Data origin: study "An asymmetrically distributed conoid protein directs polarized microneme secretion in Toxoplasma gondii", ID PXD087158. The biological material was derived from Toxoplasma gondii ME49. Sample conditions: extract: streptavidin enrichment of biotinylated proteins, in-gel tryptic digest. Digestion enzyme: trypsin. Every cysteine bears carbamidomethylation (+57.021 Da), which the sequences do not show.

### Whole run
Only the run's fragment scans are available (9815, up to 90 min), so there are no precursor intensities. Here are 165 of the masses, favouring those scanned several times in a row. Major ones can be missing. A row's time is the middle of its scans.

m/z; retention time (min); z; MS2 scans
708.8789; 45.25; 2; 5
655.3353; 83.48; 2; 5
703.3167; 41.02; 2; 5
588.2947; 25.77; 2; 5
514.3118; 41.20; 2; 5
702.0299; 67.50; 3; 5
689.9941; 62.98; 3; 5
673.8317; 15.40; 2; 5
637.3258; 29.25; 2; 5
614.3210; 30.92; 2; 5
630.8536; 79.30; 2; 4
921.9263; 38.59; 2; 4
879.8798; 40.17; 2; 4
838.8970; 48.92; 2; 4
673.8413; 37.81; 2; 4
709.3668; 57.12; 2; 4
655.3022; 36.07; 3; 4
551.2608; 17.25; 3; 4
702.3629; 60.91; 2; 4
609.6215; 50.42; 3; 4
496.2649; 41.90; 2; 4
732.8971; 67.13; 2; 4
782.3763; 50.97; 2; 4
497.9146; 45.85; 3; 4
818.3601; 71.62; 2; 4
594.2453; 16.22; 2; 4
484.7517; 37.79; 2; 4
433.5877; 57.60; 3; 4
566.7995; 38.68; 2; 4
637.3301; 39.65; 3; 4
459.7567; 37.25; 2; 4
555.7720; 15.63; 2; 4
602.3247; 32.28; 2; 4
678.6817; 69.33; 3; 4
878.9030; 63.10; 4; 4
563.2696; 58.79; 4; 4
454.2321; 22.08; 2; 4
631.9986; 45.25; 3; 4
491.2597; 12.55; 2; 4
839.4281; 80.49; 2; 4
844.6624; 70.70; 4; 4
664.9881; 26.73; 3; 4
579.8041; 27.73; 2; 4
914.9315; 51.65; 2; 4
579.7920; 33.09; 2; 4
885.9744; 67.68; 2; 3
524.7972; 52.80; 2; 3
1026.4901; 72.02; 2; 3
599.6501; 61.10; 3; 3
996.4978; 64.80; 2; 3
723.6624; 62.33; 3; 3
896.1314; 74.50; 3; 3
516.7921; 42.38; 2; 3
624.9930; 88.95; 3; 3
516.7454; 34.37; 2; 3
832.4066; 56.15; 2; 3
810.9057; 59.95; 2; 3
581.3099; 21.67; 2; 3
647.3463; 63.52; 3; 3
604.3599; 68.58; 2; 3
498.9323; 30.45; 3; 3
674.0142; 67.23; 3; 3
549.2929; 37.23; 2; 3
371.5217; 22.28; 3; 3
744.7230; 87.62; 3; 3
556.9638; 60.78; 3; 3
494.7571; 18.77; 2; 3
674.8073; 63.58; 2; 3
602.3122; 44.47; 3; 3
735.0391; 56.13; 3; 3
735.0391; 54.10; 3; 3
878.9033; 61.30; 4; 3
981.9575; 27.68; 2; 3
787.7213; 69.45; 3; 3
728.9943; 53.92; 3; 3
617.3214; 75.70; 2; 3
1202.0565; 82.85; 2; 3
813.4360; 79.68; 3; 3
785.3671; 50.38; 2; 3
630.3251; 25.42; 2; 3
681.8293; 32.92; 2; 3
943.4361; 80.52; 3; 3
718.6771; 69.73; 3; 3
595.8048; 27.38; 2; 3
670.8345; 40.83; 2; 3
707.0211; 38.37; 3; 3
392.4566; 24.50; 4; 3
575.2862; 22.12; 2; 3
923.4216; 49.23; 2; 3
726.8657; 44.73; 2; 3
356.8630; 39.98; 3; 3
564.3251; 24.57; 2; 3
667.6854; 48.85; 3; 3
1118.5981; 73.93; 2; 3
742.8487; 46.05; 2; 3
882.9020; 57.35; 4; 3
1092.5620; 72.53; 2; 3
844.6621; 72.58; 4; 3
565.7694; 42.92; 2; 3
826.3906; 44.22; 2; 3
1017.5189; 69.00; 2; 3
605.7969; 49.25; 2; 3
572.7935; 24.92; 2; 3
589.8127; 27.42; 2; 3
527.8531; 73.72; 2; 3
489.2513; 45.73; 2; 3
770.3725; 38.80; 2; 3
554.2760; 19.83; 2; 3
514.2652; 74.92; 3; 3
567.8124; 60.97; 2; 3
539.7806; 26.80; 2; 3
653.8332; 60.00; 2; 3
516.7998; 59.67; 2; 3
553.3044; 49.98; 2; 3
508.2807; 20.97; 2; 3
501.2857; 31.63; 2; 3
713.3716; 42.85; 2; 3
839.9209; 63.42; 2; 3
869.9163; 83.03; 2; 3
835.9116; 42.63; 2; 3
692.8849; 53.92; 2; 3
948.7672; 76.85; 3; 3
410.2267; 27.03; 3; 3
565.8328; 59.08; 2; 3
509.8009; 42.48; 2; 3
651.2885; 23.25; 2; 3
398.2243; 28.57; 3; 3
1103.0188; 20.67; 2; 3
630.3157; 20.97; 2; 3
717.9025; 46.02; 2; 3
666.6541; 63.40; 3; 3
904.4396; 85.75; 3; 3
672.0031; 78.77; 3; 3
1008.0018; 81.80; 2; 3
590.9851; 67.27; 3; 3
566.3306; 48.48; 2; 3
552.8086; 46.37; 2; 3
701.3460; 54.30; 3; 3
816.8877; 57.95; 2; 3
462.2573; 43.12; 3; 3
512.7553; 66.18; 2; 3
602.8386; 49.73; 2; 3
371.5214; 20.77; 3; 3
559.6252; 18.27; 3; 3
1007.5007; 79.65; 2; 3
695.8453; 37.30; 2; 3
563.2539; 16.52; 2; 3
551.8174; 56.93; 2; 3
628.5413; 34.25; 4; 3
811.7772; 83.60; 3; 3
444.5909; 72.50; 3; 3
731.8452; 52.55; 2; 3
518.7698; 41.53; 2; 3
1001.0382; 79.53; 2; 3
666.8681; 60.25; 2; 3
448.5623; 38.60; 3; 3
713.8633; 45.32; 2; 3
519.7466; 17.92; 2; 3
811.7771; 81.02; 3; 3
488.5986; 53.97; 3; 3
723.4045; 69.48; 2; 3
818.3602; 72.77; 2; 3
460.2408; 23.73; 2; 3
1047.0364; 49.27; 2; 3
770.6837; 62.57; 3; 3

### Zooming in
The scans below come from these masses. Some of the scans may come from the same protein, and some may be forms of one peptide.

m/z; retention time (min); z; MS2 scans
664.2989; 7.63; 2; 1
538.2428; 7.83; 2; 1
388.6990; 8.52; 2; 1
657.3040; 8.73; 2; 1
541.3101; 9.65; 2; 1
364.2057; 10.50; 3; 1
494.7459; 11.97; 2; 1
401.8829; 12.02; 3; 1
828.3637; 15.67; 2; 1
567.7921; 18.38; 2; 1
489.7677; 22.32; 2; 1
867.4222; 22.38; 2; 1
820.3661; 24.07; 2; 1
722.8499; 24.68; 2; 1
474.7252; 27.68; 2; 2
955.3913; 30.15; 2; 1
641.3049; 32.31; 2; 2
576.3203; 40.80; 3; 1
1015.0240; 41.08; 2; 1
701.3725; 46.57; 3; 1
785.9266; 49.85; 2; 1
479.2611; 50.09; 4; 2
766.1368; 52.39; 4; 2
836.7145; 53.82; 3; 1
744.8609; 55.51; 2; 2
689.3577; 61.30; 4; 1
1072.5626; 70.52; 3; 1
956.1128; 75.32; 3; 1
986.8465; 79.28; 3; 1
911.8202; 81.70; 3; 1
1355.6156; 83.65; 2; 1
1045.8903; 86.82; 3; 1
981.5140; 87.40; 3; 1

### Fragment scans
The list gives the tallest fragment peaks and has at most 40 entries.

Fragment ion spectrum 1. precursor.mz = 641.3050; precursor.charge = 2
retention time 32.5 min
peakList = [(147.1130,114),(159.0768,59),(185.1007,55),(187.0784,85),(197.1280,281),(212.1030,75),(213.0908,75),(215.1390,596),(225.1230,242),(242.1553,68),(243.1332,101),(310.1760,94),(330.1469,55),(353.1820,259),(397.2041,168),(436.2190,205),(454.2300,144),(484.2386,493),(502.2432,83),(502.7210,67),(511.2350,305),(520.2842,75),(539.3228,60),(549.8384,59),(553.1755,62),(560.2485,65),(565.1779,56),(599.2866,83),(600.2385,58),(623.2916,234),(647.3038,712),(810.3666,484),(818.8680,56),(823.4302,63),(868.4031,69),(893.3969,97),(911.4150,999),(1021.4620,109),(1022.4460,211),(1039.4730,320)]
Interpreted peaks: y_1 at 147.11, y_2 at 310.18, y_3 at 397.20, y_4 at 484.24, y_5 at 647.30, y_6 at 810.37, y_7 at 911.42, y_8 at 1039.47, b_2 at 243.13, y_7-H2O at 893.40, y_8-H2O at 1021.46, y_8-NH3 at 1022.45, y_8-H2O++ at 511.24, b_2-H2O at 225.12, b_3-H2O at 353.18, b_4-H2O at 454.23, a_2 at 215.14
Leading candidate: ELQTYYSSYK, probability 0.99

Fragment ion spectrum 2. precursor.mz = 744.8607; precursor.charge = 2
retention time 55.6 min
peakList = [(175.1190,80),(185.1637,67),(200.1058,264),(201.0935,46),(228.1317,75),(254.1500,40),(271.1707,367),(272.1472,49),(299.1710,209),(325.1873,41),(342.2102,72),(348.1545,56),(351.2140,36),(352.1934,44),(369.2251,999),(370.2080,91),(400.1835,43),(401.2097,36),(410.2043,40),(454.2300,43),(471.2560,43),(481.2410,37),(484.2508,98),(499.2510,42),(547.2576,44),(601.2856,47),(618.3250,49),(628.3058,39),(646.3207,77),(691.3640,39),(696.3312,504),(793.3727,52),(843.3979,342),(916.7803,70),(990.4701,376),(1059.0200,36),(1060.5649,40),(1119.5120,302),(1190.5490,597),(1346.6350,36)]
Interpreted peaks: y_1 at 175.12, y_3 at 369.23, y_4 at 484.25, y_6 at 696.33, y_7 at 843.40, y_8 at 990.47, y_9 at 1119.51, y_10 at 1190.55, y_12 at 1346.64, b_3 at 200.11, b_4 at 299.17, b_5 at 370.21, b_6 at 499.25, b_7 at 646.32, y_3-H2O at 351.21, b_6-H2O at 481.24, b_7-H2O at 628.31, a_6 at 471.26, a_7 at 618.33, internal-AEF at 348.15
Leading candidate: AAGVAEFFPDDPPR, probability 0.99

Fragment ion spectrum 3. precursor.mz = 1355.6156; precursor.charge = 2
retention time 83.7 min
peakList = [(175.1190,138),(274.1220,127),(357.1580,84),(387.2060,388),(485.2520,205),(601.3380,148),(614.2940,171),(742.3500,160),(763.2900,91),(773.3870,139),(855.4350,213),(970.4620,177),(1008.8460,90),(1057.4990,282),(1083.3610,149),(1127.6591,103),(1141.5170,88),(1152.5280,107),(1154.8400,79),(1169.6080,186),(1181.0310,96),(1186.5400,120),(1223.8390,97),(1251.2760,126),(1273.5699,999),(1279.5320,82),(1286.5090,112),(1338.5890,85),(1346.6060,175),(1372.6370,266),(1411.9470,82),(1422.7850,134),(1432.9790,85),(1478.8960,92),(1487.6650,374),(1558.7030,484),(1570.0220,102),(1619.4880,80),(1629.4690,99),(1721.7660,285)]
Interpreted peaks: y_1 at 175.12, y_3 at 485.25, y_4 at 614.29, y_5 at 742.35, y_6 at 855.44, y_7 at 970.46, y_8 at 1057.50, y_9 at 1186.54, y_10 at 1273.57, y_11 at 1372.64, y_12 at 1487.67, y_13 at 1558.70, y_14 at 1721.77, b_3 at 387.21, b_5 at 601.34, b_7 at 773.39, b_10 at 1152.53, b_12 at 1338.59, precursor-H2O++ at 1346.61, internal-LC at 274.12
Leading candidate: LLCLTGDTDYADVSESDLQEYFR, probability 0.98

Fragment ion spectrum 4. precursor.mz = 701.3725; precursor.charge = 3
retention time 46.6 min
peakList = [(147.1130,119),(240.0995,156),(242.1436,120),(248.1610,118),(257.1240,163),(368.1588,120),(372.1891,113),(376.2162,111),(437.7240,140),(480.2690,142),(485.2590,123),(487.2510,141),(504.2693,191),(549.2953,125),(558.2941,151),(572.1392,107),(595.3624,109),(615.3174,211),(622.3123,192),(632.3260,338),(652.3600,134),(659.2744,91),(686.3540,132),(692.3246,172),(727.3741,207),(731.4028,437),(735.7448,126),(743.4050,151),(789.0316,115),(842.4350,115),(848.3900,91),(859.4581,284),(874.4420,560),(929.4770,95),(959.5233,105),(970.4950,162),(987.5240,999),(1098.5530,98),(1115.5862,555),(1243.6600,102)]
Interpreted peaks: y_1 at 147.11, y_2 at 248.16, y_3 at 376.22, y_4 at 504.27, y_5 at 632.33, y_6 at 731.40, y_7 at 859.46, b_6 at 727.37, b_7 at 874.44, b_7++ at 437.72, b_8 at 987.52, b_9 at 1115.59, b_9++ at 558.29, b_10 at 1243.66, b_11++ at 686.35, y_4-NH3 at 487.25, y_5-NH3 at 615.32, y_7-NH3 at 842.44, y_15-NH3++ at 929.48, b_8-NH3 at 970.50, b_8-H2O++ at 485.26, b_9-NH3 at 1098.55, b_9-H2O++ at 549.30, a_8 at 959.52, internal-QQ at 257.12
Leading candidate: VQDRLDFLQQQVQQQTK, probability 0.99

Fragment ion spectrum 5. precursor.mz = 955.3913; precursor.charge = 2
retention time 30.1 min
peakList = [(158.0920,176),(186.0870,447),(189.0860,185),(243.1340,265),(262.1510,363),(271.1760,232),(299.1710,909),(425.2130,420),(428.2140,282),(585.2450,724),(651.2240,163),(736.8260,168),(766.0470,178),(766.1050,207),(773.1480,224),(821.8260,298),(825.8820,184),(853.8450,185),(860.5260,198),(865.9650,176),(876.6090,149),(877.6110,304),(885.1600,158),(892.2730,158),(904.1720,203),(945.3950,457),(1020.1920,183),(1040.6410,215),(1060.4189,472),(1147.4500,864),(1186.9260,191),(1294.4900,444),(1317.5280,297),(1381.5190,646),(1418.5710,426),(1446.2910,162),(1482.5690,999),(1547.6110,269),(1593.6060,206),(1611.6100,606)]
Interpreted peaks: y_2 at 262.15, y_3 at 425.21, y_4 at 585.25, y_7 at 945.40, y_8 at 1060.42, y_9 at 1147.45, y_10 at 1294.49, y_11 at 1381.52, y_12 at 1482.57, y_13 at 1611.61, b_2 at 186.09, b_3 at 299.17, b_4 at 428.21, y_11-CH4SO at 1317.53, y_12-CH4SO at 1418.57, y_13-CH4SO at 1547.61, y_13-H2O at 1593.61, y_14-H2O++ at 853.85, a_2 at 158.09, a_3 at 271.18, internal-TS at 189.09, internal-LE at 243.13
Leading candidate: NALETSM[+15.9949]SDCTVCYSR, probability 0.99

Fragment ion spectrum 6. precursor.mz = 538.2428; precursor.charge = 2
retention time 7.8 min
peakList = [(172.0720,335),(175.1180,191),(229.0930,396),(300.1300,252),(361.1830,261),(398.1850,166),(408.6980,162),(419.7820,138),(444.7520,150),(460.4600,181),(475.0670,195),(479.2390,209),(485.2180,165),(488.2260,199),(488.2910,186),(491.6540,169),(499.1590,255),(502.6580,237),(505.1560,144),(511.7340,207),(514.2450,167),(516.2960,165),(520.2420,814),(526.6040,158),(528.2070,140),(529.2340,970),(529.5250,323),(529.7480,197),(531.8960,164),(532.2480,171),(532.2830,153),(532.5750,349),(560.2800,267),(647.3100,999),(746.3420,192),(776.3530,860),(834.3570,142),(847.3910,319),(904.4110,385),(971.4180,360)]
Interpreted peaks: y_1 at 175.12, y_3 at 361.18, y_5 at 560.28, y_6 at 647.31, y_7 at 776.35, y_8 at 847.39, y_9 at 904.41, b_2 at 172.07, b_3 at 229.09, b_4 at 300.13, precursor-H2O++ at 529.23
Leading candidate: NGGAESAQGER, probability 0.99

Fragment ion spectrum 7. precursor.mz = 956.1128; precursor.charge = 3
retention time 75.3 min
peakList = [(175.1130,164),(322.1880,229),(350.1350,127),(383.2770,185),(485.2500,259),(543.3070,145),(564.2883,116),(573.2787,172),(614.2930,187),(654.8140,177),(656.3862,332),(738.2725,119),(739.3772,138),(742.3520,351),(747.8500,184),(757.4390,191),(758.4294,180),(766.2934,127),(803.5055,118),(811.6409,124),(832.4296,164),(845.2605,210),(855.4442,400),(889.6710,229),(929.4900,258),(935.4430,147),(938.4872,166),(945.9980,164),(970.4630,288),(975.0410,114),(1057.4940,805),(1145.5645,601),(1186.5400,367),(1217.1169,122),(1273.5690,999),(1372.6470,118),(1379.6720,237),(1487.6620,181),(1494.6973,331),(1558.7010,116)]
Compared with scan 3, the neutral mass is about 156.10 Da heavier. The peaks in common include scan 3's y_6, y_7, y_8, y_9, y_10, y_11, y_12 and y_13. Shifted by that mass: scan 3's b_3 to 543.31 (b_4 here), b_5 to 757.44 (b_6 here), b_7 to 929.49 (b_8 here), b_12 to 1494.70 (b_13 here).
Interpreted peaks: y_2 at 322.19, y_3 at 485.25, y_4 at 614.29, y_5 at 742.35, y_6 at 855.44, y_7 at 970.46, y_8 at 1057.49, y_9 at 1186.54, y_10 at 1273.57, y_11 at 1372.65, y_12 at 1487.66, y_13 at 1558.70, b_3 at 383.28, b_4 at 543.31, b_5 at 656.39, b_6 at 757.44, b_8 at 929.49, b_10 at 1145.56, b_10++ at 573.28, b_11++ at 654.81, b_12 at 1379.67, b_13 at 1494.70, b_13++ at 747.85, internal-DYA at 350.14
Leading candidate: RLLCLTGDTDYADVSESDLQEYFR, probability 0.99

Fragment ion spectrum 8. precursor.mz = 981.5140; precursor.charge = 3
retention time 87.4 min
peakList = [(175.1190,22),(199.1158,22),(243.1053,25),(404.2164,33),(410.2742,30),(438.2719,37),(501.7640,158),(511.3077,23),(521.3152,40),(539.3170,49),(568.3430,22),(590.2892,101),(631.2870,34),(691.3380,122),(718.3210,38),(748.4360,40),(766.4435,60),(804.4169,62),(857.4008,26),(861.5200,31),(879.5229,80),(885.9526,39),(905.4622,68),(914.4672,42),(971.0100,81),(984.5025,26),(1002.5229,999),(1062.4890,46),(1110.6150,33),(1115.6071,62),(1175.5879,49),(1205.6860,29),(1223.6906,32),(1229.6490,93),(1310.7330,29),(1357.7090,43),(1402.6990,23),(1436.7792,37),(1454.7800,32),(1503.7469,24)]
Interpreted peaks: y_1 at 175.12, y_5 at 590.29, y_6 at 691.34, y_7 at 804.42, y_8 at 905.46, y_9 at 1002.52, y_9++ at 501.76, y_10 at 1115.61, y_11 at 1229.65, y_12 at 1357.71, b_5 at 438.27, b_6 at 539.32, b_9 at 766.44, b_10 at 879.52, b_13 at 1110.62, b_14 at 1223.69, b_15 at 1310.73, b_17 at 1454.78, y_9-H2O at 984.50, b_9-H2O at 748.44, b_10-H2O at 861.52, b_14-H2O at 1205.69, b_17-H2O at 1436.78, a_5 at 410.27
Leading candidate: GLGPLTGGILGSSLSGSMQNLPTLTGEQTR, probability 0.99

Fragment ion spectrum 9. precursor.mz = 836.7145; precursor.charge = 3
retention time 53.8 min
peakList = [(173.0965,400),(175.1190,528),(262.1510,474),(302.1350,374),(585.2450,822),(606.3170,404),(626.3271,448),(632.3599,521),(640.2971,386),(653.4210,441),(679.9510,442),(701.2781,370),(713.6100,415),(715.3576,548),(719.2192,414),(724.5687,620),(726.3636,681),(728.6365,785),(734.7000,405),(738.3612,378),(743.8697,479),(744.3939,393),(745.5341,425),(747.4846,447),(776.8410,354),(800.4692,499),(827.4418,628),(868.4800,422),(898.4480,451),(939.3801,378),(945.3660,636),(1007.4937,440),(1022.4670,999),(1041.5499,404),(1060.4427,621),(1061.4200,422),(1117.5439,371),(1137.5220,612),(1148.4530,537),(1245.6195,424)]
Interpreted peaks: y_1 at 175.12, y_2 at 262.15, y_4 at 585.25, b_3 at 302.14, b_10 at 1041.55, b_12-H2O++ at 606.32, b_14-H2O++ at 715.36
Leading candidate: TAEAIKNALETSMSDCTVCYSR at M+1, probability 0.60; something else, probability 0.40

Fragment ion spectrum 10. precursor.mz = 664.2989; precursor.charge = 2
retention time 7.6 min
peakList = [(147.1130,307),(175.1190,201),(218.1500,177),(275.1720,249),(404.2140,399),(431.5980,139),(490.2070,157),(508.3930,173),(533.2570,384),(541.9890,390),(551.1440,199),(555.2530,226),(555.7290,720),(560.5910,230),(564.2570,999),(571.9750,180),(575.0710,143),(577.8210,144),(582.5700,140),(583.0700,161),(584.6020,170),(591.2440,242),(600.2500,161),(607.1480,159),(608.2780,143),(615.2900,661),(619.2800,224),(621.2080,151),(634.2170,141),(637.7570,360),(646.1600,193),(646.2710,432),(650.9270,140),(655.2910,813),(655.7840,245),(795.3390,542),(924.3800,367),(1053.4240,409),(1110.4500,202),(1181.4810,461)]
Interpreted peaks: y_1 at 147.11, y_2 at 218.15, y_3 at 275.17, y_4 at 404.21, y_5 at 533.26, y_10++ at 564.26, b_7 at 795.34, b_8 at 924.38, b_9 at 1053.42, b_10 at 1110.45, b_10++ at 555.73, b_11 at 1181.48, b_11++ at 591.24, y_10-H2O++ at 555.25, precursor-H2O++ at 655.29, precursor-NH3++ at 655.78
Leading candidate: AEHGREDEEGAK, probability 0.99

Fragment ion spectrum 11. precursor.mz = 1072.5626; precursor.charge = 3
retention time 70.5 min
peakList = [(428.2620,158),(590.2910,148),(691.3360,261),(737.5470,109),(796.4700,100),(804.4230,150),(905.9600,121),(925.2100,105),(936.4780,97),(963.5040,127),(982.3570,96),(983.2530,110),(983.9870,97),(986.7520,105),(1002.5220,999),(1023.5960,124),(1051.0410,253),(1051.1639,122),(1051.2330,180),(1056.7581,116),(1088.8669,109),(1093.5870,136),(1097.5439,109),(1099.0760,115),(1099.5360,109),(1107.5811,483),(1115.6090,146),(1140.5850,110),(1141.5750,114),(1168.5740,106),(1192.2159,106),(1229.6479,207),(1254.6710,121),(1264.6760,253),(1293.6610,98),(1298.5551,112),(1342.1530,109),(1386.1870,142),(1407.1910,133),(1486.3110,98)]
Compared with scan 8, this peptide measures about 273.15 Da heavier. Shared peaks include scan 8's y_5, y_6, y_7, y_9, y_10 and y_11.
Interpreted peaks: y_5 at 590.29, y_6 at 691.34, y_7 at 804.42, y_9 at 1002.52, y_10 at 1115.61, y_11 at 1229.65, b_4 at 428.26, b_8 at 796.47, b_11 at 1023.60, b_22++ at 1051.04, b_23++ at 1107.58, y_28-NH3++ at 1386.19, b_23-NH3++ at 1099.08, b_26-NH3++ at 1254.67, precursor-CH4SO+++ at 1051.23
Leading candidate: TRGLGPLTGGILGSSLSGSM[+15.9949]QNLPTLTGEQTR, probability 0.90

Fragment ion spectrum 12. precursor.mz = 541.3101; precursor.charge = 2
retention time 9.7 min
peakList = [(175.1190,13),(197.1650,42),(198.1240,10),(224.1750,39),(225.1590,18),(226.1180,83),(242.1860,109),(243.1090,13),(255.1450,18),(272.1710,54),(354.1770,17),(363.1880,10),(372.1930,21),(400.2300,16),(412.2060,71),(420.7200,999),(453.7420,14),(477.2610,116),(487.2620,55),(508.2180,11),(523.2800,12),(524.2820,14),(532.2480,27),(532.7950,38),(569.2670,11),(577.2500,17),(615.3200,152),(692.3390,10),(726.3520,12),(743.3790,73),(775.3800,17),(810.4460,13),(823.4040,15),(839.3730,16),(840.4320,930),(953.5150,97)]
Interpreted peaks: y_1 at 175.12, y_2 at 272.17, y_3 at 400.23, y_4 at 487.26, y_5 at 615.32, y_6 at 743.38, y_6++ at 372.19, y_7 at 840.43, y_7++ at 420.72, y_8 at 953.52, y_8++ at 477.26, b_2 at 242.19, b_7 at 810.45, y_2-NH3 at 255.15, y_6-NH3 at 726.35, y_6-H2O++ at 363.19, y_7-NH3 at 823.40, y_7-NH3++ at 412.21, b_2-H2O at 224.18, b_2-NH3 at 225.16, precursor-NH3++ at 532.80, internal-PQ-CO at 198.12, internal-PQ at 226.12, internal-PQQ at 354.18, internal-PQQSQ at 569.27
Leading candidate: KLPQQSQPR, probability 0.99

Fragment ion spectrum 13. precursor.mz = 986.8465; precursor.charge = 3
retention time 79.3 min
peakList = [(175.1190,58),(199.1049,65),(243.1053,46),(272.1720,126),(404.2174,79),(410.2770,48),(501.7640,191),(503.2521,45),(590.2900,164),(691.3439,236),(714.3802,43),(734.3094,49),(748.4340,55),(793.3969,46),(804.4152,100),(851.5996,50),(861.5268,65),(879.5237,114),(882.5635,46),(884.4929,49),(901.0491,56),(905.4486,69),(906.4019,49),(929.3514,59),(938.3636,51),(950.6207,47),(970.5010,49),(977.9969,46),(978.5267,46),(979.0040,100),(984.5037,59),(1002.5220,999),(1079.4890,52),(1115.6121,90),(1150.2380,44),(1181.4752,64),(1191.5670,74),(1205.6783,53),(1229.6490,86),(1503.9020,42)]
Relative to scan 8, the neutral mass is about 16.00 Da heavier. Shared peaks include that scan's y_1, y_5, y_6, y_7, y_9, y_9++, y_10 and y_11.
Interpreted peaks: y_1 at 175.12, y_3 at 404.22, y_5 at 590.29, y_6 at 691.34, y_7 at 804.42, y_9 at 1002.52, y_9++ at 501.76, y_10 at 1115.61, y_11 at 1229.65, b_10 at 879.52, y_9-H2O at 984.50, b_9-H2O at 748.43, b_10-H2O at 861.53, b_14-H2O at 1205.68
Leading candidate: GLGPLTGGILGSSLSGSM[+15.9949]QNLPTLTGEQTR, probability 0.90

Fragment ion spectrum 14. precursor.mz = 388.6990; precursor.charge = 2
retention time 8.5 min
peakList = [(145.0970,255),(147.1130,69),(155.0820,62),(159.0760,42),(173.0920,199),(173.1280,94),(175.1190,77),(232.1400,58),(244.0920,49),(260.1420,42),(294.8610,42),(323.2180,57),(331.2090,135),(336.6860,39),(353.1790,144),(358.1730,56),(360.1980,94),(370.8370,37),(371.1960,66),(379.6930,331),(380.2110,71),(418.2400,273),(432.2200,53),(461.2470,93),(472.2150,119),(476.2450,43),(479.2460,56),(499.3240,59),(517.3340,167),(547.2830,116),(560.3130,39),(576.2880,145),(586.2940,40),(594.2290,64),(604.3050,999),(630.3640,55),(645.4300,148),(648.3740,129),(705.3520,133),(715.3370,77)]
Interpreted peaks: y_1 at 175.12, y_2 at 232.14, y_3 at 331.21, y_4 at 418.24, y_5 at 547.28, y_6 at 604.31, y_7 at 705.35, y_7++ at 353.18, b_2 at 173.09, y_6-H2O at 586.29, b_2-H2O at 155.08, a_2 at 145.10, precursor-H2O++ at 379.69, internal-TG at 159.08
Leading candidate: ATGESVGR, probability 0.99

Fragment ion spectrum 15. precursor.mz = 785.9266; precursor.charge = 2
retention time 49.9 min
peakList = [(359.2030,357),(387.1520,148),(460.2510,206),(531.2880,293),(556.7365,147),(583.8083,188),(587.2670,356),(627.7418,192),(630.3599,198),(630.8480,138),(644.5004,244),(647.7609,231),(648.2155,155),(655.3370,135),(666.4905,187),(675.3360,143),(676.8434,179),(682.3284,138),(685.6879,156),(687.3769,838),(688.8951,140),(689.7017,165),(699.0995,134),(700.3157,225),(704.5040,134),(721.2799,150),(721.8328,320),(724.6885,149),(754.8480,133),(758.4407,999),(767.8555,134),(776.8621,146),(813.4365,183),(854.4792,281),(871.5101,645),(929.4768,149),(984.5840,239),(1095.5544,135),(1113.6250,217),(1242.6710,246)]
Interpreted peaks: y_3 at 359.20, y_4 at 460.25, y_5 at 531.29, y_6 at 630.36, y_7 at 687.38, y_10 at 984.58, y_11 at 1113.63, y_12 at 1242.67, b_5 at 587.27, b_7 at 813.44, y_9-NH3 at 854.48, internal-QEE at 387.15
Leading candidate: LSQEELIAGVATPSR, probability 0.99

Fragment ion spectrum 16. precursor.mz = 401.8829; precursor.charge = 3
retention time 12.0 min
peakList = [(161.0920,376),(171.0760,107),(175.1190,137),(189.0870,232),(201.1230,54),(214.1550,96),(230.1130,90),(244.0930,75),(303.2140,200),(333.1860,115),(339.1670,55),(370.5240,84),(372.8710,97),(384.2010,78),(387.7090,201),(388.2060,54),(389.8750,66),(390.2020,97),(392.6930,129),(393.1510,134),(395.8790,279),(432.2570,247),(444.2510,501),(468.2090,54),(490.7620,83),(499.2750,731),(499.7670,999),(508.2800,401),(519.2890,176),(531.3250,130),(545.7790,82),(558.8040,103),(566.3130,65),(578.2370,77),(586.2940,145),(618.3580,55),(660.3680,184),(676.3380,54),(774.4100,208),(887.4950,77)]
Interpreted peaks: y_1 at 175.12, y_2 at 303.21, y_3 at 432.26, y_4 at 531.33, y_5 at 660.37, y_6 at 774.41, y_6++ at 387.71, y_7 at 887.50, y_7++ at 444.25, y_8++ at 508.28, y_9++ at 558.80, y_9+++ at 372.87, b_2 at 189.09, y_8-H2O++ at 499.28, y_8-NH3++ at 499.77, b_2-H2O at 171.08, a_2 at 161.09, precursor-H2O+++ at 395.88, internal-TQ at 230.11, internal-NE at 244.09
Leading candidate: STQLNEVEKR, probability 0.99

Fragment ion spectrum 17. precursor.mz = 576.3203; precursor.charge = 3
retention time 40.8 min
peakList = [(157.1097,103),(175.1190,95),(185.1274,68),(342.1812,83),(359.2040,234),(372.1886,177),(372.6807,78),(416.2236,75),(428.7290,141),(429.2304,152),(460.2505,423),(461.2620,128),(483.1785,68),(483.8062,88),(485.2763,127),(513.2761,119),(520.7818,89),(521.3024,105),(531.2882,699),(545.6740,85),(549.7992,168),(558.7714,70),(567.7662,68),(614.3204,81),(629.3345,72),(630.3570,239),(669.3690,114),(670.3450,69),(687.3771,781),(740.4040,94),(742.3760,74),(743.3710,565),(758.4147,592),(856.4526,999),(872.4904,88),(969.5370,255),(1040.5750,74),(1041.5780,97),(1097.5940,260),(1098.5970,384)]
Against scan 15, this peptide measures about 156.10 Da heavier. Shared peaks include scan 15's y_3, y_4, y_5, y_6 and y_7. Moved by the same mass: that scan's b_5 to 743.37 (b_6 here), b_7 to 969.54 (b_8 here).
Interpreted peaks: y_1 at 175.12, y_3 at 359.20, y_4 at 460.25, y_5 at 531.29, y_6 at 630.36, y_7 at 687.38, y_8 at 758.41, b_5 at 614.32, b_6 at 743.37, b_6++ at 372.19, b_7 at 856.45, b_7++ at 428.73, b_8 at 969.54, b_9 at 1040.58, b_10 at 1097.59, y_1-H2O at 157.11, y_3-NH3 at 342.18, y_5-H2O at 513.28, y_7-H2O at 669.37, y_7-NH3 at 670.35, y_8-H2O at 740.40, internal-IA at 185.13, b_7++ isotope at 429.23
Leading candidate: RLSQEELIAGVATPSR, probability 0.99

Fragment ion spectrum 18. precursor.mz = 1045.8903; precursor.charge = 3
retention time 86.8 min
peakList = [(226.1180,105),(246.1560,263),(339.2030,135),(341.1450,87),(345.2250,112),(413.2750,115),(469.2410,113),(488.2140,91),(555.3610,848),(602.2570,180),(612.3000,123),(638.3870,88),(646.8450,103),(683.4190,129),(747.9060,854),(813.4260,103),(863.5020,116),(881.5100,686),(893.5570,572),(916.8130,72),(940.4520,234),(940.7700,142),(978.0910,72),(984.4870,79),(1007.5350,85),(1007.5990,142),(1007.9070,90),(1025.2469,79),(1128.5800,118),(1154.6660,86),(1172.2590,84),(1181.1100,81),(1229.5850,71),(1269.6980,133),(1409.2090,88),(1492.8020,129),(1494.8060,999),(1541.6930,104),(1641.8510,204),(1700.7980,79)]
Interpreted peaks: y_2 at 246.16, y_3 at 345.23, y_5 at 555.36, y_6 at 683.42, y_8 at 893.56, y_9 at 1007.60, y_10 at 1154.67, y_11 at 1269.70, y_13 at 1494.81, y_13++ at 747.91, y_14++ at 813.43, b_4 at 413.28, b_6 at 638.39, b_9 at 881.51, b_17 at 1641.85, b_9-H2O at 863.50, b_16-H2O at 1492.80, internal-PQ at 226.12, internal-PLQ at 339.20, internal-PQD at 341.15, internal-PQSGV at 469.24, internal-PQDF at 488.21, internal-PQDFN at 602.26
Leading candidate: LVVTPQSGVPSSASLSMPQDFNPLQPLVAR, probability 0.90

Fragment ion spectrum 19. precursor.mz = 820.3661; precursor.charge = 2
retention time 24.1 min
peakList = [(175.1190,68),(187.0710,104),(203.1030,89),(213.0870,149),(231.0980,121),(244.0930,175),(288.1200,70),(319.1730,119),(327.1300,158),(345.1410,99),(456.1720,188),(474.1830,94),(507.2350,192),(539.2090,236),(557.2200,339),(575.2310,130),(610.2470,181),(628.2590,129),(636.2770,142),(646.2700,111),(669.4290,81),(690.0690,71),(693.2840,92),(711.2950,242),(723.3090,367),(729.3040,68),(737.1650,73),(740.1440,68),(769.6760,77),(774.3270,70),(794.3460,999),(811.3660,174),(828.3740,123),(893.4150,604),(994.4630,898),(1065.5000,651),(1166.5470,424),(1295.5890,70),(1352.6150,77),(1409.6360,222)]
Interpreted peaks: y_1 at 175.12, y_3 at 319.17, y_5 at 507.24, y_6 at 636.28, y_7 at 723.31, y_8 at 794.35, y_9 at 893.42, y_10 at 994.46, y_11 at 1065.50, y_12 at 1166.55, y_13 at 1295.59, y_14 at 1352.62, y_15 at 1409.64, b_2 at 231.10, b_3 at 288.12, b_4 at 345.14, b_5 at 474.18, b_6 at 575.23, b_7 at 646.27, b_2-H2O at 213.09, b_4-H2O at 327.13, b_5-H2O at 456.17, b_6-H2O at 557.22, b_7-H2O at 628.26, b_8-H2O at 729.30, b_9-H2O at 828.37, a_2 at 203.10, precursor-H2O++ at 811.37, internal-GE at 187.07, internal-GGE at 244.09
Leading candidate: ETGGETATVASEGMGSR, probability 0.99

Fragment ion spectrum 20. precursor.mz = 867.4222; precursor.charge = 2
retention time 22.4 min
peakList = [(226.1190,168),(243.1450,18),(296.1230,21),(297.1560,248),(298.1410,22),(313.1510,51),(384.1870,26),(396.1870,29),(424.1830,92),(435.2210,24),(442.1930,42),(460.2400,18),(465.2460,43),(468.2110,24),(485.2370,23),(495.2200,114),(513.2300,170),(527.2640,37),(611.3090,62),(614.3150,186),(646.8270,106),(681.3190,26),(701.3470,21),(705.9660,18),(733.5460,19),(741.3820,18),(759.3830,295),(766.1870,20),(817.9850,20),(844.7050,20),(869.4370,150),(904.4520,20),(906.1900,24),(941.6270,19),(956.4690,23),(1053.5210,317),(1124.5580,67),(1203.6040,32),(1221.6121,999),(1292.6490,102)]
Interpreted peaks: y_4 at 460.24, y_6 at 614.32, y_7 at 701.35, y_9 at 869.44, y_9++ at 435.22, y_10 at 956.47, y_11 at 1053.52, y_11++ at 527.26, y_12 at 1124.56, y_13 at 1221.61, y_13++ at 611.31, y_14 at 1292.65, y_14++ at 646.83, y_16++ at 759.38, b_4 at 442.19, b_5 at 513.23, b_7 at 681.32, y_13-H2O at 1203.60, b_3-H2O at 296.12, b_4-H2O at 424.18, b_5-H2O at 495.22, a_5 at 485.24, internal-PQ at 226.12, internal-PQA at 297.16, internal-SPQ at 313.15, internal-SPQA at 384.19, internal-PQAPA at 465.25, internal-PGPSE at 468.21
Leading candidate: ESPQAPAPSPASPGPSEK, probability 0.99

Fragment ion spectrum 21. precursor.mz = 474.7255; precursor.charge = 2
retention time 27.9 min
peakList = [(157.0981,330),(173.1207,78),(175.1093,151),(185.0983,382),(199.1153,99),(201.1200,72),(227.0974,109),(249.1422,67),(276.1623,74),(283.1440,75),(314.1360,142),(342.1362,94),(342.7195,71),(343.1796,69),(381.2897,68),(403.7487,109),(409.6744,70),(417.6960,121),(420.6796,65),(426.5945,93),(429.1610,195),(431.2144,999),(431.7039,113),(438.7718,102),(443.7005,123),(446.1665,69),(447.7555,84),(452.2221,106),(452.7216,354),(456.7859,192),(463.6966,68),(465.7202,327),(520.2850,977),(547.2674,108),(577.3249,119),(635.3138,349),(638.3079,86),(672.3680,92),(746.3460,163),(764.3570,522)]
Interpreted peaks: y_2 at 276.16, y_4 at 520.29, y_5 at 635.31, y_6 at 764.36, y_7++ at 431.21, b_3 at 314.14, b_4 at 429.16, y_6-H2O at 746.35, a_2 at 157.10, precursor-H2O++ at 465.72
Leading candidate: SPEDPFTR, probability 0.99

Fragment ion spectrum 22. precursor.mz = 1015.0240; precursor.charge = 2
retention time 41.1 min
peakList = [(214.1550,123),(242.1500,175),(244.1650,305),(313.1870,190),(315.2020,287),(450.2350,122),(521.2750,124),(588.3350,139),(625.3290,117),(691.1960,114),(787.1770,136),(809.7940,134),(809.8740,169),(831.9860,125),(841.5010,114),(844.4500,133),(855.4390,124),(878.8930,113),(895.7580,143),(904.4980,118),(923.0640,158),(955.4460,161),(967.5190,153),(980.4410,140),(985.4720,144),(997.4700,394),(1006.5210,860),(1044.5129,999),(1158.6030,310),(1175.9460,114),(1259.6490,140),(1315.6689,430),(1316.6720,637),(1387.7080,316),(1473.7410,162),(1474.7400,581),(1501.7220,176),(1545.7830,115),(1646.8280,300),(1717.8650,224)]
Interpreted peaks: y_2 at 244.17, y_3 at 315.20, y_6 at 588.34, y_10 at 1044.51, y_13 at 1315.67, y_15 at 1473.74, b_2 at 242.15, b_3 at 313.19, b_7-H2O at 625.33, b_11-H2O at 967.52, a_2 at 214.16, y_13 isotope at 1316.67
Leading candidate: QLAATASAGTLPCQASSVAPK, probability 0.90

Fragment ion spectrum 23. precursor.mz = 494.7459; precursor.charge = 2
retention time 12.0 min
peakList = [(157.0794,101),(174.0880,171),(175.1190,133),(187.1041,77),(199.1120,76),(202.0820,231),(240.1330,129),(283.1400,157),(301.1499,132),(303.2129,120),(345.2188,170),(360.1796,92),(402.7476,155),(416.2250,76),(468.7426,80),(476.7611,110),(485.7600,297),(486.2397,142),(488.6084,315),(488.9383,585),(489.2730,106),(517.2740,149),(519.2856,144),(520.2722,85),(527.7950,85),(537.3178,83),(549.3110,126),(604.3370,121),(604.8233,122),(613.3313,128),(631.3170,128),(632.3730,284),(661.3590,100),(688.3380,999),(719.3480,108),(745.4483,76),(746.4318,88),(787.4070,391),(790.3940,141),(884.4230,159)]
Interpreted peaks: y_1 at 175.12, y_5 at 517.27, y_6 at 631.32, y_7 at 688.34, y_8 at 787.41, b_2 at 202.08, b_3 at 301.15, b_3-H2O at 283.14, a_2 at 174.09
Leading candidate: NSVGNGDLGR, probability 0.99

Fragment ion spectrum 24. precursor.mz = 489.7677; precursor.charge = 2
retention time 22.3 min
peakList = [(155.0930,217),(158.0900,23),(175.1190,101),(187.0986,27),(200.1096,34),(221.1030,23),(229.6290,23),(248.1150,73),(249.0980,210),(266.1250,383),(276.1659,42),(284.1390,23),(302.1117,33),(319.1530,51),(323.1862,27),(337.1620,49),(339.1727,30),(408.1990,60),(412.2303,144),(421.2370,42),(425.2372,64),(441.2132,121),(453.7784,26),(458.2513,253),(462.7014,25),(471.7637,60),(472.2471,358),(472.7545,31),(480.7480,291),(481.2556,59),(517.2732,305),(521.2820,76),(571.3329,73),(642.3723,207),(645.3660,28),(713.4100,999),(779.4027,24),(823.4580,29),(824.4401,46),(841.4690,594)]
Interpreted peaks: y_1 at 175.12, y_3 at 458.25, y_4 at 571.33, y_5 at 642.37, y_6 at 713.41, y_7 at 841.47, y_7++ at 421.24, b_2 at 266.13, b_3 at 337.16, b_4 at 408.20, b_5 at 521.28, y_1-NH3 at 158.09, y_7-NH3 at 824.44, b_2-H2O at 248.12, b_2-NH3 at 249.10, b_3-H2O at 319.15, precursor-NH3++ at 481.26, internal-PW at 284.14
Leading candidate: HQAALPWR, probability 0.99

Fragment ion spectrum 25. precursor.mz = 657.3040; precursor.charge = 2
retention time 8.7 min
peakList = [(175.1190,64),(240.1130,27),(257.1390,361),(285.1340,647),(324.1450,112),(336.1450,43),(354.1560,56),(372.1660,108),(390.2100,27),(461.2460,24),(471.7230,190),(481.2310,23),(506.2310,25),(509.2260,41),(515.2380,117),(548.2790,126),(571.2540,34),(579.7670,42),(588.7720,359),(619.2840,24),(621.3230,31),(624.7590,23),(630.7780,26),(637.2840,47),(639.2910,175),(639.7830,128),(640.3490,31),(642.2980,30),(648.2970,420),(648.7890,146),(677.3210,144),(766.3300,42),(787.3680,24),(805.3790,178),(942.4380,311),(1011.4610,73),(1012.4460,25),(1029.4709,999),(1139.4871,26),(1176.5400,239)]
Interpreted peaks: y_1 at 175.12, y_4 at 390.21, y_5 at 461.25, y_6 at 548.28, y_7 at 677.32, y_8 at 805.38, y_9 at 942.44, y_9++ at 471.72, y_10 at 1029.47, y_10++ at 515.24, y_11 at 1176.54, y_11++ at 588.77, b_2 at 285.13, b_3 at 372.17, b_4 at 509.23, b_5 at 637.28, b_6 at 766.33, b_11 at 1139.49, y_8-H2O at 787.37, y_10-H2O at 1011.46, y_10-NH3 at 1012.45, y_10-H2O++ at 506.23, y_11-H2O++ at 579.77, b_3-H2O at 354.16, a_2 at 257.14, a_4 at 481.23, precursor-H2O++ at 648.30, precursor-NH3++ at 648.79
Leading candidate: HFSHQESASGAR, probability 0.99

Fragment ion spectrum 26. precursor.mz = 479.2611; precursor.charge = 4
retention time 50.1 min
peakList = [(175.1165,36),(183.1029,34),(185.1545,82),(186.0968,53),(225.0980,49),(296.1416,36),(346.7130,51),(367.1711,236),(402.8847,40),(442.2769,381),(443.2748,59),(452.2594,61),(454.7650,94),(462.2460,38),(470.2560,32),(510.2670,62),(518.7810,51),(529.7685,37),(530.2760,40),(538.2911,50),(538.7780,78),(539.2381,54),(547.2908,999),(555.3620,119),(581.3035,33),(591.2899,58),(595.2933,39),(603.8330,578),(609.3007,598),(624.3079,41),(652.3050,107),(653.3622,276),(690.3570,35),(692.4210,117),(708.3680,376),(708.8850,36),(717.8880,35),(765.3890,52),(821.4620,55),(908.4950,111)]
Interpreted peaks: y_1 at 175.12, y_4 at 442.28, y_5 at 555.36, y_6 at 692.42, y_6++ at 346.71, y_8 at 908.50, y_9++ at 518.78, y_11++ at 603.83, y_12++ at 653.36, y_13++ at 717.89, b_2 at 225.10, b_4 at 367.17, b_6 at 609.30, b_7 at 708.37, b_11++ at 547.29, y_9-NH3++ at 510.27, y_10-H2O++ at 538.29, y_13-H2O++ at 708.89, b_5-H2O at 462.25, b_6-H2O at 591.29, b_7-H2O at 690.36, b_11-NH3++ at 538.78, a_6 at 581.30
Leading candidate: HSAALEVLGQSEHLPGLR, probability 0.99

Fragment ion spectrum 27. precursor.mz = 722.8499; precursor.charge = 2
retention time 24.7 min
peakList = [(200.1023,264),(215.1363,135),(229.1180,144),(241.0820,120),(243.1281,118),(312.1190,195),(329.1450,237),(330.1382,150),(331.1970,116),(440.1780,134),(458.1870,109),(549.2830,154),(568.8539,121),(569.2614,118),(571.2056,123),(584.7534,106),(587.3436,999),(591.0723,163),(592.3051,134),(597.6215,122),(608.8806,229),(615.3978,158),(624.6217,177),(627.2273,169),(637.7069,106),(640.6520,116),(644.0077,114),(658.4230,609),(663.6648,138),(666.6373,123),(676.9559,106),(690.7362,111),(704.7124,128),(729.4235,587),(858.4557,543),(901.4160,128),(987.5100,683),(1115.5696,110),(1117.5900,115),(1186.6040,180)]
Interpreted peaks: y_5 at 587.34, y_7 at 729.42, y_8 at 858.46, y_9 at 987.51, y_10 at 1115.57, y_11 at 1186.60, b_4 at 458.19, y_10-H2O++ at 549.28, b_2-H2O at 241.08, b_3-H2O at 312.12, b_4-H2O at 440.18, internal-AQ at 200.10, internal-TL at 215.14, internal-EAQ at 329.15
Leading candidate: EEAQEEAAPTLTR, probability 0.99

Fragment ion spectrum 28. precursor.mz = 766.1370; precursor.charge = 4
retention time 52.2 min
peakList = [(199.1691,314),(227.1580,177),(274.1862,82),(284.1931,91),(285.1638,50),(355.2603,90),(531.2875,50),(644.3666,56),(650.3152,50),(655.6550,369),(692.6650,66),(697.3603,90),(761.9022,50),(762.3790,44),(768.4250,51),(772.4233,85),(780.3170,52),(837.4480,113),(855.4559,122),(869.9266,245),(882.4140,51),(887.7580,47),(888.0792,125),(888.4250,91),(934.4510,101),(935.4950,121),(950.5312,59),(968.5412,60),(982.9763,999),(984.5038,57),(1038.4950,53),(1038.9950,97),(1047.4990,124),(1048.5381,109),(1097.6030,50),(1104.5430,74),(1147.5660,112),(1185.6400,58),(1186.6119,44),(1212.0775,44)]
Interpreted peaks: y_2 at 274.19, y_4 at 531.29, y_5 at 644.37, y_6 at 772.42, y_7 at 935.50, y_9 at 1185.64, y_11++ at 697.36, y_12++ at 761.90, y_14++ at 869.93, y_15++ at 934.45, y_16++ at 982.98, y_16+++ at 655.66, y_17++ at 1047.50, y_19++ at 1147.57, y_20++ at 1212.08, b_3 at 284.19, b_7 at 768.43, b_8 at 855.46, b_9 at 968.54, y_17-H2O++ at 1038.50, y_17-NH3++ at 1039.00, b_8-H2O at 837.45, b_9-H2O at 950.53
Leading candidate: LIGVQQESLEPESEEHAHLYQLQEVR, probability 0.99

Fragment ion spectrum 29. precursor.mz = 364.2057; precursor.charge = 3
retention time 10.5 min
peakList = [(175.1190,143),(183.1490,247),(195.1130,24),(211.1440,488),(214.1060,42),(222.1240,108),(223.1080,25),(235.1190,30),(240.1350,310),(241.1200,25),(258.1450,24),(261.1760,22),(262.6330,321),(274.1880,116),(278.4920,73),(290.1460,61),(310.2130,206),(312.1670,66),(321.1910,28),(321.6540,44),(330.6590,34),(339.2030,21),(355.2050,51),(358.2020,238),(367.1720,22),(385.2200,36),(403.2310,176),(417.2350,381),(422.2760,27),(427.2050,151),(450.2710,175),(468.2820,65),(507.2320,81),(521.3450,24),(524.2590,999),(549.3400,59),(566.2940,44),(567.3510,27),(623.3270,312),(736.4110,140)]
Interpreted peaks: y_1 at 175.12, y_2 at 290.15, y_3 at 427.21, y_3++ at 214.11, y_4 at 524.26, y_4++ at 262.63, y_5 at 623.33, y_5++ at 312.17, y_6 at 736.41, y_7++ at 417.24, y_7+++ at 278.49, y_8+++ at 321.19, b_2 at 258.15, b_4 at 468.28, b_5 at 567.35, y_4-NH3 at 507.23, b_2-H2O at 240.14, b_2-NH3 at 241.12, b_4-H2O at 450.27, b_5-H2O at 549.34, precursor-H2O+++ at 358.20, internal-PL-CO at 183.15, internal-PL at 211.14, internal-PH at 235.12, internal-PLV at 310.21
Leading candidate: EKPLVPHDR, probability 0.99

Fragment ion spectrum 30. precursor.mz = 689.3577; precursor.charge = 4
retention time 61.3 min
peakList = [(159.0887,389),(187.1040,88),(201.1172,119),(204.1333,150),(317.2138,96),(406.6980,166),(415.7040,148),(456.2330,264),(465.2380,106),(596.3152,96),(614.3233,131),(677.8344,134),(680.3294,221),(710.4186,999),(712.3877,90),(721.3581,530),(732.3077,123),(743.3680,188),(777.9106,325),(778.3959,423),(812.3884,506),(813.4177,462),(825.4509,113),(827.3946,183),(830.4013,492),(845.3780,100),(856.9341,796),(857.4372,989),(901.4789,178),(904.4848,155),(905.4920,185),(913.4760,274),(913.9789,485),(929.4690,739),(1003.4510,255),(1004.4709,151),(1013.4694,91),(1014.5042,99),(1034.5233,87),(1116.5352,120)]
Interpreted peaks: y_2 at 204.13, y_7 at 710.42, y_8 at 825.45, y_12++ at 596.32, y_13++ at 677.83, y_14++ at 721.36, y_16++ at 813.42, y_17++ at 856.93, y_18++ at 913.48, b_6 at 614.32, b_7 at 743.37, b_8 at 830.40, b_8++ at 415.70, b_9 at 929.47, b_9++ at 465.24, b_8-H2O at 812.39, b_8-H2O++ at 406.70, b_9-H2O++ at 456.23, a_9 at 901.48, y_17++ isotope at 857.44, y_18++ isotope at 913.98
Leading candidate: GRLESAESVISALSYTGHADPPQALGK, probability 0.99

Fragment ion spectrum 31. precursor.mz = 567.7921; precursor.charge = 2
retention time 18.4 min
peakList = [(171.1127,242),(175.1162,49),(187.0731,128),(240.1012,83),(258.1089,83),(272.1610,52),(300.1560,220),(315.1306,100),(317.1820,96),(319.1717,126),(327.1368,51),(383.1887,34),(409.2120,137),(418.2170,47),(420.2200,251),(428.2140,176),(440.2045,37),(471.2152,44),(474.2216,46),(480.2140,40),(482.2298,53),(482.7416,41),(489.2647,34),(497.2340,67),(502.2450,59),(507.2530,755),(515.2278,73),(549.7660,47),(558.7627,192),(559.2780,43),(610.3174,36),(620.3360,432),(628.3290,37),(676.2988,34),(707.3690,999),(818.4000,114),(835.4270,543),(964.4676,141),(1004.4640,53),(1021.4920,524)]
Interpreted peaks: y_1 at 175.12, y_3 at 319.17, y_4 at 420.22, y_5 at 507.25, y_6 at 620.34, y_7 at 707.37, y_8 at 835.43, y_8++ at 418.22, y_9 at 964.47, y_9++ at 482.74, y_10 at 1021.49, b_2 at 171.11, b_3 at 300.16, b_4 at 428.21, b_6 at 628.33, y_8-NH3 at 818.40, y_8-H2O++ at 409.21, y_9-NH3++ at 474.22, y_10-NH3 at 1004.46, y_10-H2O++ at 502.25, b_5-H2O at 497.23, b_6-H2O at 610.32, a_3 at 272.16, precursor-NH3++ at 559.28, internal-GE at 187.07, internal-EQ at 258.11, internal-GEQ at 315.13
Leading candidate: LGEQSLSTGSR, probability 0.99

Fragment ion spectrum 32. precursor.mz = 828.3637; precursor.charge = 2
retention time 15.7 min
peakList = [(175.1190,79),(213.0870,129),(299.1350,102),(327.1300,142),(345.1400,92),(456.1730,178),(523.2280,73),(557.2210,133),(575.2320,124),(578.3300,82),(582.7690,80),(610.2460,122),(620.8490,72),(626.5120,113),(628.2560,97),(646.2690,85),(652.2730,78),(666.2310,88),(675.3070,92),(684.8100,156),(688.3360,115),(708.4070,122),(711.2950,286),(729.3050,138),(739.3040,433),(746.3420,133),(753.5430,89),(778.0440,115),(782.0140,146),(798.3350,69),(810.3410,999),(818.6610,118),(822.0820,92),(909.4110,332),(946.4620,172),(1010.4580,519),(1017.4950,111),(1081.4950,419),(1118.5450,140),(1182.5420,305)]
Compared with scan 19, the neutral mass is about 16.00 Da heavier. Recurring here: scan 19's b_4, b_6, b_7 and y_1. Shifted by that mass: scan 19's y_5 to 523.23, y_6 to 652.27, y_7 to 739.30, y_8 to 810.34, y_9 to 909.41.
Interpreted peaks: y_1 at 175.12, y_5 at 523.23, y_6 at 652.27, y_7 at 739.30, y_8 at 810.34, y_9 at 909.41, y_10 at 1010.46, y_11 at 1081.50, y_12 at 1182.54, y_14++ at 684.81, b_4 at 345.14, b_6 at 575.23, b_7 at 646.27, y_7-CH4SO at 675.31, y_8-CH4SO at 746.34, y_10-CH4SO at 946.46, y_11-CH4SO at 1017.50, y_12-CH4SO at 1118.55, y_12-H2O++ at 582.77, b_2-H2O at 213.09, b_4-H2O at 327.13, b_5-H2O at 456.17, b_6-H2O at 557.22, b_7-H2O at 628.26, b_8-H2O at 729.31
Leading candidate: ETGGETATVASEGM[+15.9949]GSR, probability 0.99

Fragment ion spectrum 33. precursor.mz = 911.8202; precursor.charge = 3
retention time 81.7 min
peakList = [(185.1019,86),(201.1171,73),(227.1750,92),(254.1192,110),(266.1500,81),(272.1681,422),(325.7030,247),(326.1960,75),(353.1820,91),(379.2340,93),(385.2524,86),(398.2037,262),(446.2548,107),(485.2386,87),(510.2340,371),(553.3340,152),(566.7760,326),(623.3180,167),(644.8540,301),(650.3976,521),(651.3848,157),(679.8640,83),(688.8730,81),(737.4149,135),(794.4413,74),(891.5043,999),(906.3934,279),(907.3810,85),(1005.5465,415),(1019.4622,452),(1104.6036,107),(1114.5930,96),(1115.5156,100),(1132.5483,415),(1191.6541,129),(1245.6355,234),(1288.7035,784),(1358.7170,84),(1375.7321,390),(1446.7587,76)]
Interpreted peaks: y_2 at 272.17, y_3 at 385.25, y_6 at 650.40, y_6++ at 325.70, y_8 at 794.44, y_9 at 891.50, y_9++ at 446.25, y_10 at 1005.55, y_11 at 1104.60, y_12 at 1191.65, y_13 at 1288.70, y_13++ at 644.85, y_14 at 1375.73, b_11 at 1019.46, b_12 at 1132.55, b_13 at 1245.64, b_14 at 1358.72, y_14-NH3++ at 679.86, b_12-NH3 at 1115.52, internal-LL at 227.18, internal-PPA at 266.15, internal-SPPA at 353.18, internal-PPAI at 379.23, internal-PSVN at 398.20
Leading candidate: MPFASSGGGNLLLLSPSVNPGSPPAIPR, probability 0.99

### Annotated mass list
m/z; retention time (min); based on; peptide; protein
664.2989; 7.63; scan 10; AEHGREDEEGAK; Transmembrane protein (A0A125YPQ0)
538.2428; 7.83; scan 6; NGGAESAQGER; Transmembrane protein (A0A125YPQ0)
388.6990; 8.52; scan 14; ATGESVGR; Transmembrane protein (A0A125YPQ0)
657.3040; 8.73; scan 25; HFSHQESASGAR; Transmembrane protein (A0A125YPQ0)
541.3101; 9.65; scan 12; KLPQQSQPR; Transmembrane protein (A0A125YPQ0)
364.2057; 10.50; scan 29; EKPLVPHDR; Transmembrane protein (A0A125YPQ0)
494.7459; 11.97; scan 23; NSVGNGDLGR; Transmembrane protein (A0A125YPQ0)
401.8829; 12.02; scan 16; STQLNEVEKR; Transmembrane protein (A0A125YPQ0)
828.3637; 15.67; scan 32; ETGGETATVASEGM[+15.9949]GSR; Transmembrane protein (A0A125YPQ0)
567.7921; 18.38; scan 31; LGEQSLSTGSR; Transmembrane protein (A0A125YPQ0)
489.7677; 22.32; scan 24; HQAALPWR; Transmembrane protein (A0A125YPQ0)
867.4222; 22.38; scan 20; ESPQAPAPSPASPGPSEK; Transmembrane protein (A0A125YPQ0)
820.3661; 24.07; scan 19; ETGGETATVASEGMGSR; Transmembrane protein (A0A125YPQ0)
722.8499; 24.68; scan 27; EEAQEEAAPTLTR; Transmembrane protein (A0A125YPQ0)
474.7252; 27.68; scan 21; SPEDPFTR; Transmembrane protein (A0A125YPQ0)
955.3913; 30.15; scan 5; NALETSM[+15.9949]SDCTVCYSR; Transmembrane protein (A0A125YPQ0)
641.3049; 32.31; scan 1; ELQTYYSSYK; Transmembrane protein (A0A125YPQ0)
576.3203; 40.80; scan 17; RLSQEELIAGVATPSR; Transmembrane protein (A0A125YPQ0)
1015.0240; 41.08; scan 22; QLAATASAGTLPCQASSVAPK; Transmembrane protein (A0A125YPQ0)
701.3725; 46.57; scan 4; VQDRLDFLQQQVQQQTK; Transmembrane protein (A0A125YPQ0)
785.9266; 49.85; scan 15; LSQEELIAGVATPSR; Transmembrane protein (A0A125YPQ0)
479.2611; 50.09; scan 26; HSAALEVLGQSEHLPGLR; Transmembrane protein (A0A125YPQ0)
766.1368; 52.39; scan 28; LIGVQQESLEPESEEHAHLYQLQEVR; Transmembrane protein (A0A125YPQ0)
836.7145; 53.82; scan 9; TAEAIKNALETSMSDCTVCYSR at M+1 (uncertain); Transmembrane protein (A0A125YPQ0), if the peptide is right
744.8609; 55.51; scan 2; AAGVAEFFPDDPPR; Transmembrane protein (A0A125YPQ0)
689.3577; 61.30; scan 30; GRLESAESVISALSYTGHADPPQALGK; Transmembrane protein (A0A125YPQ0)
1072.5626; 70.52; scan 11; TRGLGPLTGGILGSSLSGSM[+15.9949]QNLPTLTGEQTR; Transmembrane protein (A0A125YPQ0)
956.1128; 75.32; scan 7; RLLCLTGDTDYADVSESDLQEYFR; Transmembrane protein (A0A125YPQ0)
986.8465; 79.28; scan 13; GLGPLTGGILGSSLSGSM[+15.9949]QNLPTLTGEQTR; Transmembrane protein (A0A125YPQ0)
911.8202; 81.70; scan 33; MPFASSGGGNLLLLSPSVNPGSPPAIPR; Transmembrane protein (A0A125YPQ0)
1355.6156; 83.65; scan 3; LLCLTGDTDYADVSESDLQEYFR; Transmembrane protein (A0A125YPQ0)
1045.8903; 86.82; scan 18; LVVTPQSGVPSSASLSMPQDFNPLQPLVAR; Transmembrane protein (A0A125YPQ0)
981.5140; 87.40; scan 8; GLGPLTGGILGSSLSGSMQNLPTLTGEQTR; Transmembrane protein (A0A125YPQ0)

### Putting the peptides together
- Scans 1, 2, 3, 4, 5, 6, 7, 8, 10, 11, 12, 13, 14, 15, 16, 17, 18, 19, 20, 21, 22, 23, 24, 25, 26, 27, 28, 29, 30, 31, 32 and 33: 30 peptides of Transmembrane protein (TGME49_311230, A0A125YPQ0). These scans cover residues 3257-3274, 3358-3394, 3399-3409, 3423-3434, 3489-3515, 3522-3537, 3539-3548, 3587-3600, 3698-3721, 3757-3765, 3822-3853, 3861-3868, 3876-3905, 3925-3940, 4049-4111, 4148-4182, 4201-4213, 4215-4235, 4439-4456, 4470-4479 and 4584-4594 of its 4690 residues. Scan 9 may belong here too.